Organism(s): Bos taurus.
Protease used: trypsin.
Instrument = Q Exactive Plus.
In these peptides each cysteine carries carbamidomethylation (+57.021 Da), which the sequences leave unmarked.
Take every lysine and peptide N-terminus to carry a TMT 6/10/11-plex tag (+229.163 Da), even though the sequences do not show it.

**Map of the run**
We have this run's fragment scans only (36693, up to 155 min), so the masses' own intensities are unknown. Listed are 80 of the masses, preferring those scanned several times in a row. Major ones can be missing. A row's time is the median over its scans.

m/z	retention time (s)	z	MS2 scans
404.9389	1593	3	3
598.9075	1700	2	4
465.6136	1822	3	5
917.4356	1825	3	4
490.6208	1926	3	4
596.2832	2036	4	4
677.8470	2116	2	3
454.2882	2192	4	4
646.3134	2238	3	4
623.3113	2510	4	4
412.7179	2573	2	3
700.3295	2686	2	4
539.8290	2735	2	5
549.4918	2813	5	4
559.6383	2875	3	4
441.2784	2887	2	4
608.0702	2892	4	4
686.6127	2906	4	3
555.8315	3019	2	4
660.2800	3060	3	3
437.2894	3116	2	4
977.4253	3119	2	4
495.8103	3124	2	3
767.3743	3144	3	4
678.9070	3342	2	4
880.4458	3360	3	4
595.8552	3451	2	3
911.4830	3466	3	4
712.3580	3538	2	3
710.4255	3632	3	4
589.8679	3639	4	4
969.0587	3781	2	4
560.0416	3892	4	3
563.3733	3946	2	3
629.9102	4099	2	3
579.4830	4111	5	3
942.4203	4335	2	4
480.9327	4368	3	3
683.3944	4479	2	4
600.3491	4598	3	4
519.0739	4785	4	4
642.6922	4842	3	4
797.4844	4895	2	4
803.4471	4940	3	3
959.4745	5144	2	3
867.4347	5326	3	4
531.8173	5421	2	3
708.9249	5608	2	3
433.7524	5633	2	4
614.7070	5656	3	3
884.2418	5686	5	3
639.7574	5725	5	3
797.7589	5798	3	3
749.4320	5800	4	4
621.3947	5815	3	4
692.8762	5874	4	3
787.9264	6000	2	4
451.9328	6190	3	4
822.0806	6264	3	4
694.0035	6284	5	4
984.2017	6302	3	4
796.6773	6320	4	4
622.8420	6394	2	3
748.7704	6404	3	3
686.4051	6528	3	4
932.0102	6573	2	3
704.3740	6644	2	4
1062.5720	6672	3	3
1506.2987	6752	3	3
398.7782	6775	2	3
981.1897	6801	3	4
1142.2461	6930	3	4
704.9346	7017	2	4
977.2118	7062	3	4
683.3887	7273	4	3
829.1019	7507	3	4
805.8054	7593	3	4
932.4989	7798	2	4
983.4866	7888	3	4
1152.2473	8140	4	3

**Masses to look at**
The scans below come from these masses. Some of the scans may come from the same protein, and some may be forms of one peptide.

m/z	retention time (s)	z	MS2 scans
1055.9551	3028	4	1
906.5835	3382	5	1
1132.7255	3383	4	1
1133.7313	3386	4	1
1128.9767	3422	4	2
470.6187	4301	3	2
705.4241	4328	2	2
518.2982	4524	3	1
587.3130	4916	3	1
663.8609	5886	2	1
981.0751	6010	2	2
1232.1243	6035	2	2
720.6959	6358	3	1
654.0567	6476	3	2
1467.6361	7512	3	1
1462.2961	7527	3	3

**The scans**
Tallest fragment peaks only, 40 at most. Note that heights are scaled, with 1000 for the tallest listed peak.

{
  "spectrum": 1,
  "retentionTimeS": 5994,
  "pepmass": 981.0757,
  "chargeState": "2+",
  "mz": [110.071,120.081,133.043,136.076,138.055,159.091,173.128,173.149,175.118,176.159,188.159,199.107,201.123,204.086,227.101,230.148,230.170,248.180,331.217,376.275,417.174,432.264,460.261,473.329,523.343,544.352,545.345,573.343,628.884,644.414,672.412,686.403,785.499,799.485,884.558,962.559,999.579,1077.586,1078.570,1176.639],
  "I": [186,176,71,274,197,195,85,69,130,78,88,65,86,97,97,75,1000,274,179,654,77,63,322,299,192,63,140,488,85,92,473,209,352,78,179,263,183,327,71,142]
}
Rank 1: TELVLVN(+0.98)YIYFK, 0.99
From: Serpin A3-1 (SERPINA3-1, Q9TTE1) (or a close relative)
Fragment annotation:
mz,ion
120.081,immonium F
136.076,immonium Y
230.170,whole tag
331.217,b1
376.275,y1
432.264,a2
460.261,b2
523.343,y2
545.345,a3
573.343,b3
644.414,a4
672.412,b4
686.403,y3
785.499,b5
799.485,y4
884.558,b6
962.559,y5
999.579,b7
1077.586,y6
1176.639,y7

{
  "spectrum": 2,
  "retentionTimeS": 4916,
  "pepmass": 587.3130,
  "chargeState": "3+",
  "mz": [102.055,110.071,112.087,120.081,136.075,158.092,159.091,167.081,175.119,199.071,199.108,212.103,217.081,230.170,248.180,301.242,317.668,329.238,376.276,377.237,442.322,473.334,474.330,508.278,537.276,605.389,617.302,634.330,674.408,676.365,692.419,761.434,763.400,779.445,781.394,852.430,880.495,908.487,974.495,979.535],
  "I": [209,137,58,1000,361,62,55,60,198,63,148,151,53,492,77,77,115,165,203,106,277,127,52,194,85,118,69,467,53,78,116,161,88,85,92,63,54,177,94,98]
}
Rank 1: VLYSSEAFPTNFR, 0.99
From: Serpin A3-1 (SERPINA3-1, Q9TTE1) (or a close relative)
Fragment annotation:
mz,ion
102.055,immonium E
112.087,immonium R-NH3
120.081,immonium F
136.075,immonium Y
158.092,y1-NH3
175.119,y1
199.071,int SE-H2O
199.108,int PT
217.081,int SE
230.170,whole tag
301.242,a1
317.668,y5++
329.238,b1
442.322,b2
537.276,y4
605.389,b3
617.302,y5-NH3
634.330,y5
674.408,b4-H2O
692.419,b4
761.434,b5-H2O
763.400,y6-H2O
779.445,b5
781.394,y6
852.430,y7
880.495,a6
908.487,b6
979.535,b7

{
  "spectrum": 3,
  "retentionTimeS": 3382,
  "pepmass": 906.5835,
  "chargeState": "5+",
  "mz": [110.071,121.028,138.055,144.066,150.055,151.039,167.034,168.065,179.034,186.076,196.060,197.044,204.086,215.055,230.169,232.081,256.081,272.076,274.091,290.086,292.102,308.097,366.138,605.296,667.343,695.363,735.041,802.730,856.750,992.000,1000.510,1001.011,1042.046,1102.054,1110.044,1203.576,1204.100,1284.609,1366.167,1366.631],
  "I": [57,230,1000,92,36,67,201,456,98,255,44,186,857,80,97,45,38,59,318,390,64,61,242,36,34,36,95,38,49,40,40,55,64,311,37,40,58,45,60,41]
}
Rank 1: not identified

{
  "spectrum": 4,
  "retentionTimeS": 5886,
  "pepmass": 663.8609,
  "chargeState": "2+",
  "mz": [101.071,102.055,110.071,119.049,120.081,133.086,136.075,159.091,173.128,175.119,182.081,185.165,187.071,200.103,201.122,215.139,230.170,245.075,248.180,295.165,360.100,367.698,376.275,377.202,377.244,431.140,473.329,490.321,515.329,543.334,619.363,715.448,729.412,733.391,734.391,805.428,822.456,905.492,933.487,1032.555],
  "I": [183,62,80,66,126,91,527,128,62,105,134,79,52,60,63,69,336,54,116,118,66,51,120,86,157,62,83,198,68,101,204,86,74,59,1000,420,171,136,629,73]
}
Rank 1: FIEDAQVLY, 0.99
From: Serpin A3-1 (SERPINA3-1, Q9TTE1) (or a close relative)
Fragment annotation:
mz,ion
101.071,immonium Q
102.055,immonium E
120.081,immonium F
136.075,immonium Y
182.081,y1
187.071,int DA
200.103,int AQ
230.170,whole tag
245.075,int ED
295.165,y2
490.321,b2
619.363,b3
734.391,b4
805.428,b5
905.492,a6
933.487,b6
1032.555,b7

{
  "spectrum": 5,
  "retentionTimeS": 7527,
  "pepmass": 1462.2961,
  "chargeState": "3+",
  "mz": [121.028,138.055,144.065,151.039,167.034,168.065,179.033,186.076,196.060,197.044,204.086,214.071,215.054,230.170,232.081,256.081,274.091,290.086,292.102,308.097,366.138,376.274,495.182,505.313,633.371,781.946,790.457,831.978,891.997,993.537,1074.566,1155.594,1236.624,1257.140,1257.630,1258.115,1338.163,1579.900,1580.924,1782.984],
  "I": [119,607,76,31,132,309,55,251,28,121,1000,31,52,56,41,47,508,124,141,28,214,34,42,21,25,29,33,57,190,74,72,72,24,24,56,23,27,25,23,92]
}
Rank 1: FNLTEIQEK plus an N-glycan near 2805 Da; its composition is open, 0.90
From: Serpin A3-1 (SERPINA3-1, Q9TTE1) (or a close relative)
Fragment annotation:
mz,ion
138.055,ox HexNAc fragment
144.065,ox HexNAc fragment
168.065,ox HexNAc-2H2O
186.076,ox HexNAc-H2O
204.086,ox HexNAc
230.170,whole tag
290.086,ox NeuGc-H2O
308.097,ox NeuGc
366.138,ox HexHexNAc
376.274,y1
505.313,y2
633.371,y3
790.457,Y0++
891.997,Y1++
993.537,Y2++
1074.566,Y3++
1155.594,Y4++
1236.624,Y5++
1579.900,Y0
1782.984,Y1

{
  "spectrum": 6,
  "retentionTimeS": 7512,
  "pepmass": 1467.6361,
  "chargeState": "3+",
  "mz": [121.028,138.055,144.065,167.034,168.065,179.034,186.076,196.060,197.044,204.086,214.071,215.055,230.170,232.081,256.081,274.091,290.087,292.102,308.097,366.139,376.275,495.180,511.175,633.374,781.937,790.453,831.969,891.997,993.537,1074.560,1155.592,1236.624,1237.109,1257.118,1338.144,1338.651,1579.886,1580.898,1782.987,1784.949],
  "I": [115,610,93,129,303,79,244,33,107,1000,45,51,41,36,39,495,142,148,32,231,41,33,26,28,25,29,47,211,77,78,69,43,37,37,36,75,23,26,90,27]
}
Rank 1: FNLTEIQEK, glycosylated (about 2821 Da of glycan, composition uncertain), 0.90
From: Serpin A3-1 (SERPINA3-1, Q9TTE1) (or a close relative)
Fragment annotation:
mz,ion
138.055,ox HexNAc fragment
144.065,ox HexNAc fragment
168.065,ox HexNAc-2H2O
186.076,ox HexNAc-H2O
204.086,ox HexNAc
230.170,whole tag
274.091,ox NeuAc-H2O
292.102,ox NeuAc
366.139,ox HexHexNAc
376.275,y1
633.374,y3
790.453,Y0++
891.997,Y1++
993.537,Y2++
1074.560,Y3++
1155.592,Y4++
1236.624,Y5++
1579.886,Y0
1580.898,Y0 iso1
1782.987,Y1

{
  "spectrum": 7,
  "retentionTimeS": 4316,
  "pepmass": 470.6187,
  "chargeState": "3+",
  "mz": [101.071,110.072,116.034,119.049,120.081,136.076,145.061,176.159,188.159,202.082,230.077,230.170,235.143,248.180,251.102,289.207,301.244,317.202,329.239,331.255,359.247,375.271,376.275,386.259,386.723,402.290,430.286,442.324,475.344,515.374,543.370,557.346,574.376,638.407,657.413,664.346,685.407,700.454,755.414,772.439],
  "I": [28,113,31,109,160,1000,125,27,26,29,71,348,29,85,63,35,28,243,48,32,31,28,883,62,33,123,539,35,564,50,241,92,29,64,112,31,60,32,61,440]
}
Rank 1: SLINDYVK, 0.99
From: Serpin A3-1 (SERPINA3-1, Q9TTE1) (or a close relative)
Fragment annotation:
mz,ion
136.076,immonium Y
202.082,int ND-CO
230.077,int ND
230.170,whole tag
289.207,a1
317.202,b1
359.247,y1-NH3
376.275,y1
402.290,a2
430.286,b2
475.344,y2
515.374,a3
543.370,b3
638.407,y3
657.413,b4
755.414,b5-NH3
772.439,b5

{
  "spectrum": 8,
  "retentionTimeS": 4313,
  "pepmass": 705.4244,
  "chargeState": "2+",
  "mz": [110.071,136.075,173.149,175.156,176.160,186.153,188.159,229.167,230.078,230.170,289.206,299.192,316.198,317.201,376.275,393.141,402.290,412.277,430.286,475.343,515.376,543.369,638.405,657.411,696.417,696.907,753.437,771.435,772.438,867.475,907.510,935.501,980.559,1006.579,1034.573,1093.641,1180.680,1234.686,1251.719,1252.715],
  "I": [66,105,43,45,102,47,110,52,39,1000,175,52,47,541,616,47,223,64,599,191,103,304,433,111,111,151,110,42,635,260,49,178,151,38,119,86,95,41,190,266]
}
The same neutral mass as scan 7, at another charge and at about the same time. The peaks in common include scan 7's b1, b2, b3, b4, b5, y1, y2 and y3.
Rank 1: SLINDYVK, 0.99
From: Serpin A3-1 (SERPINA3-1, Q9TTE1) (or a close relative)
Fragment annotation:
mz,ion
136.075,immonium Y
230.078,int ND
230.170,whole tag
289.206,a1
317.201,b1
376.275,y1
393.141,int NDY
402.290,a2
412.277,b2-H2O
430.286,b2
475.343,y2
515.376,a3
543.369,b3
638.405,y3
657.411,b4
696.417,p-H2O++
696.907,p-NH3++
753.437,y4
772.438,b5
867.475,y5
907.510,a6
935.501,b6
980.559,y6
1006.579,a7
1034.573,b7
1093.641,y7

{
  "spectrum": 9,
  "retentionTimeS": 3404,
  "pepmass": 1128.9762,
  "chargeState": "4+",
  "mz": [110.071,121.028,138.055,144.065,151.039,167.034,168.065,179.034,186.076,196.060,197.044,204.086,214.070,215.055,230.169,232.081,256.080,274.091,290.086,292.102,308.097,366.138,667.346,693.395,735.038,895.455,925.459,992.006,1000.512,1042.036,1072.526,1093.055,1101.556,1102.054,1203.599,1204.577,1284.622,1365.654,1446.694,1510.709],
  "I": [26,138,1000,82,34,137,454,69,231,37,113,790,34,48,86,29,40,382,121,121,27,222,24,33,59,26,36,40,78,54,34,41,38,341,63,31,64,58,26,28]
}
Rank 1: HTEQAEFHVSDN(+2511.86)K as its M+1 isotope, 0.90
From: Serpin A3-1 (SERPINA3-1, Q9TTE1) (or a close relative)
Fragment annotation:
mz,ion
110.071,immonium H
138.055,ox HexNAc fragment
144.065,ox HexNAc fragment
168.065,ox HexNAc-2H2O
186.076,ox HexNAc-H2O
204.086,ox HexNAc
230.169,whole tag
274.091,ox NeuAc-H2O
290.086,ox NeuGc-H2O
292.102,ox NeuAc
308.097,ox NeuGc
366.138,ox HexHexNAc
667.346,Y0+++
735.038,Y1+++
925.459,b6
1000.512,Y0++
1072.526,b7
1102.054,Y1++
1203.599,Y2++
1284.622,Y3++
1365.654,Y4++
1446.694,Y5++
1510.709,b11

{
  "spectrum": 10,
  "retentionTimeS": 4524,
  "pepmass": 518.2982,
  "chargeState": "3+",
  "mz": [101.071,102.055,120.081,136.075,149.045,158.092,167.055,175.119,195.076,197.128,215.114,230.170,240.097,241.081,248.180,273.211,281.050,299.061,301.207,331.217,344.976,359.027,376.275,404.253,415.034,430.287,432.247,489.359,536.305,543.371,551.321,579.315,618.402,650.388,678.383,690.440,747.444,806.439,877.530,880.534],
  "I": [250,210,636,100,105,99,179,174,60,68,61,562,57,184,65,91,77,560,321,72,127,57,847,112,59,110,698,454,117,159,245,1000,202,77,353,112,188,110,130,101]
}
Rank 1: AMFVQEELK, 0.99
From: Serpin A3-1 (SERPINA3-1, Q9TTE1) (or a close relative)
Fragment annotation:
mz,ion
101.071,immonium Q
102.055,immonium E
120.081,immonium F
230.170,whole tag
273.211,a1
301.207,b1
376.275,y1
404.253,a2
432.247,b2
489.359,y2
551.321,a3
579.315,b3
618.402,y3
650.388,a4
678.383,b4
747.444,y4
806.439,b5

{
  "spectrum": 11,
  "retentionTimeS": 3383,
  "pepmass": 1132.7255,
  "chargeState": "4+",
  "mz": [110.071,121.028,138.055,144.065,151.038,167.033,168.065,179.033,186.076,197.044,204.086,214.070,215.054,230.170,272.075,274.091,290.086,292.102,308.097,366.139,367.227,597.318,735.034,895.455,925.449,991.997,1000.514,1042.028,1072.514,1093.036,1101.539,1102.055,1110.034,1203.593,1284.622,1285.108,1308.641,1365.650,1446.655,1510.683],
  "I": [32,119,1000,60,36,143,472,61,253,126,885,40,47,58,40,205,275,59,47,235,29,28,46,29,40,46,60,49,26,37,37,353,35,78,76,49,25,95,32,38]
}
Rank 1: HTEQAEFHVSDN(+2527.86)K, 0.90
From: Serpin A3-1 (SERPINA3-1, Q9TTE1) (or a close relative)
Fragment annotation:
mz,ion
110.071,immonium H
138.055,ox HexNAc fragment
144.065,ox HexNAc fragment
168.065,ox HexNAc-2H2O
186.076,ox HexNAc-H2O
204.086,ox HexNAc
230.170,whole tag
274.091,ox NeuAc-H2O
290.086,ox NeuGc-H2O
292.102,ox NeuAc
308.097,ox NeuGc
366.139,ox HexHexNAc
367.227,b1
597.318,b3
735.034,Y1+++
925.449,b6
1000.514,Y0++
1072.514,b7
1102.055,Y1++
1203.593,Y2++
1284.622,Y3++
1308.641,b9
1365.650,Y4++
1446.655,Y5++
1510.683,b11

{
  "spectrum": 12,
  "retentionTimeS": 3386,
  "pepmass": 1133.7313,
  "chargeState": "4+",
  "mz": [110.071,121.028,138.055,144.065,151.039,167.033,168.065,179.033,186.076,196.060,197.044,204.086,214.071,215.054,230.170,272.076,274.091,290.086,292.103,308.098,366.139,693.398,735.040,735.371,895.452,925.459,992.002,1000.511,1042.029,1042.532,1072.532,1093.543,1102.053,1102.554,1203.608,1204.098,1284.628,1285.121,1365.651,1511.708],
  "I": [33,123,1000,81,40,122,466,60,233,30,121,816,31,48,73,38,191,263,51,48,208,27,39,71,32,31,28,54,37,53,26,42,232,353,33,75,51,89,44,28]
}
Rank 1: none found

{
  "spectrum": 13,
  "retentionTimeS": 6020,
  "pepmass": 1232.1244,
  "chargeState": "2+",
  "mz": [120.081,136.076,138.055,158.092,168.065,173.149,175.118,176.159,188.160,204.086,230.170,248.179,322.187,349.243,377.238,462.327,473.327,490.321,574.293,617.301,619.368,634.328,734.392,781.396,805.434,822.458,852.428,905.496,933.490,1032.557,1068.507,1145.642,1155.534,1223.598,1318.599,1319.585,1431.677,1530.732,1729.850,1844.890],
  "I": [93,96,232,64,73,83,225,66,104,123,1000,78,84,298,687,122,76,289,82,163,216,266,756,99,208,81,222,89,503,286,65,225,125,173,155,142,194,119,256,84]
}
Against scan 2, this peptide measures about 703.32 Da heavier. Shared peaks include scan 2's y1, y5, y6 and y7. Moved by the same mass: scan 2's b1 to 1032.557 (b7 here), b2 to 1145.642 (b8 here).
Rank 1: FIEDAQVLYSSEAFPTNFR, 0.99
From: Serpin A3-1 (SERPINA3-1, Q9TTE1) (or a close relative)
Fragment annotation:
mz,ion
120.081,immonium F
136.076,immonium Y
158.092,y1-NH3
175.118,y1
230.170,whole tag
322.187,y2
349.243,a1
377.238,b1
462.327,a2
490.321,b2
617.301,y5-NH3
619.368,b3
634.328,y5
734.392,b4
781.396,y6
805.434,b5
852.428,y7
905.496,a6
933.490,b6
1032.557,b7
1068.507,y9
1145.642,b8
1155.534,y10
1223.598,p-NH3++
1318.599,y11
1431.677,y12
1530.732,y13
1729.850,y15
1844.890,y16

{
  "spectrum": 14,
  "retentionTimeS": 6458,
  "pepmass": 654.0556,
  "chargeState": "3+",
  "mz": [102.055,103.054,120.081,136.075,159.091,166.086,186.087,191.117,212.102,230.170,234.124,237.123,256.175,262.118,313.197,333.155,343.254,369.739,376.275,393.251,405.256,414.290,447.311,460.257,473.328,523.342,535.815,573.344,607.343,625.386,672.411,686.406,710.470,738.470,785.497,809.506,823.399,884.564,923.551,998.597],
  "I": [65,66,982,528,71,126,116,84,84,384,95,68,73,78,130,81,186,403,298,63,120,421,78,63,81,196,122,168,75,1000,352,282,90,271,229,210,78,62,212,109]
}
Compared with scan 1, this peptide measures about 0.99 Da lighter. Shared peaks include scan 1's b2, b3, b4, b5, b6, y1, y2 and y3. Shifted by that mass: that scan's b7 to 998.597.
Rank 1: TELVLVNYIYFK, 0.99
From: Serpin A3-1 (SERPINA3-1, Q9TTE1) (or a close relative)
Fragment annotation:
mz,ion
102.055,immonium E
120.081,immonium F
136.075,immonium Y
230.170,whole tag
376.275,y1
460.257,b2
523.342,y2
573.344,b3
672.411,b4
686.406,y3
785.497,b5
884.564,b6
998.597,b7

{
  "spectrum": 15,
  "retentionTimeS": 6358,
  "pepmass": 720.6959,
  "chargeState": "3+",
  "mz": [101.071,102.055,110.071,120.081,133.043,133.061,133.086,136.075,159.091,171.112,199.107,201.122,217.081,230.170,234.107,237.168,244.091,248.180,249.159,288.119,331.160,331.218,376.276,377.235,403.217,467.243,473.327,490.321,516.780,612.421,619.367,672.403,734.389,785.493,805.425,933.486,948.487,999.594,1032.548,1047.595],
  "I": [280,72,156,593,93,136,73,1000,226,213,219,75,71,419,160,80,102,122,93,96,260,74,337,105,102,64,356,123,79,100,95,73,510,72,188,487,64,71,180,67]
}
Relative to scan 13, the neutral mass is about 303.17 Da lighter. Shared peaks include that scan's b1, b2, b3, b4, b5, b6 and b7. Shifted by that mass: that scan's y5 to 331.160 (y3 here).
Rank 1: FIEDAQVLYSSEAFPTN, 0.99
From: Serpin A3-1 (SERPINA3-1, Q9TTE1) (or a close relative)
Fragment annotation:
mz,ion
101.071,immonium Q
102.055,immonium E
120.081,immonium F
133.061,y1
136.075,immonium Y
171.112,int PT-CO
199.107,int PT
217.081,y2-NH3
230.170,whole tag
234.107,y2
288.119,int SEA
331.160,y3
377.235,b1
490.321,b2
619.367,b3
734.389,b4
805.425,b5
933.486,b6
1032.548,b7

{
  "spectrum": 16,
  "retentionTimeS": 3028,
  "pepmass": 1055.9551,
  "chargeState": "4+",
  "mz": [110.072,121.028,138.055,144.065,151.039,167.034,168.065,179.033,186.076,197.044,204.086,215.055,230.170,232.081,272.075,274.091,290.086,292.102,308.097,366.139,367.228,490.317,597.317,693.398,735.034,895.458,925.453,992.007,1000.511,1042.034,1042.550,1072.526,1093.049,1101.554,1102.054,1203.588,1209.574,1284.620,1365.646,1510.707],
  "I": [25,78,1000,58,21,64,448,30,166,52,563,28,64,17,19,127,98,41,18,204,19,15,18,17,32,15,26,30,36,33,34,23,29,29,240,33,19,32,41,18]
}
Rank 1: HTEQAEFHVSDN(+2220.77)K, 0.90
From: Serpin A3-1 (SERPINA3-1, Q9TTE1) (or a close relative)
Fragment annotation:
mz,ion
110.072,immonium H
138.055,ox HexNAc fragment
144.065,ox HexNAc fragment
168.065,ox HexNAc-2H2O
186.076,ox HexNAc-H2O
204.086,ox HexNAc
230.170,whole tag
274.091,ox NeuAc-H2O
290.086,ox NeuGc-H2O
292.102,ox NeuAc
308.097,ox NeuGc
366.139,ox HexHexNAc
367.228,b1
490.317,y2
597.317,b3
735.034,Y1+++
925.453,b6
1000.511,Y0++
1072.526,b7
1102.054,Y1++
1203.588,Y2++
1209.574,b8
1284.620,Y3++
1365.646,Y4++
1510.707,b11

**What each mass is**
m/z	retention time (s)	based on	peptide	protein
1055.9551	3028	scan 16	HTEQAEFHVSDN(+2220.77)K	SERPINA3-1 (or a close relative)
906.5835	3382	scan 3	unknown	-
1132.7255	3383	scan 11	HTEQAEFHVSDN(+2527.86)K	SERPINA3-1 (or a close relative)
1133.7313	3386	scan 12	unknown	-
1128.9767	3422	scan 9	HTEQAEFHVSDN(+2511.86)K as its M+1 isotope	SERPINA3-1 (or a close relative)
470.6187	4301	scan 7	SLINDYVK	SERPINA3-1 (or a close relative)
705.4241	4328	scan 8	SLINDYVK	SERPINA3-1 (or a close relative)
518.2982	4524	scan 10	AMFVQEELK	SERPINA3-1 (or a close relative)
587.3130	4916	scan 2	VLYSSEAFPTNFR	SERPINA3-1 (or a close relative)
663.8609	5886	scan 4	FIEDAQVLY	SERPINA3-1 (or a close relative)
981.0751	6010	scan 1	TELVLVN(+0.98)YIYFK	SERPINA3-1 (or a close relative)
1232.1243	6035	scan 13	FIEDAQVLYSSEAFPTNFR	SERPINA3-1 (or a close relative)
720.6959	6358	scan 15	FIEDAQVLYSSEAFPTN	SERPINA3-1 (or a close relative)
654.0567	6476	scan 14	TELVLVNYIYFK	SERPINA3-1 (or a close relative)
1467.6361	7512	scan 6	FNLTEIQEK with an N-glycan of about 2821 Da, composition not settled	SERPINA3-1 (or a close relative)
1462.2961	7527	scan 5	FNLTEIQEK plus an N-glycan near 2805 Da; its composition is open	SERPINA3-1 (or a close relative)

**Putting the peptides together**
- Scans 1, 2, 4, 5, 6, 7, 8, 9, 10, 11, 13, 14, 15 and 16: 9 peptides of Serpin A3-1 (SERPINA3-1, Q9TTE1). These scans cover residues 99-107, 134-142, 147-165, 172-179, 197-208 and 219-231 of its 411 residues. Each could also come from a close relative.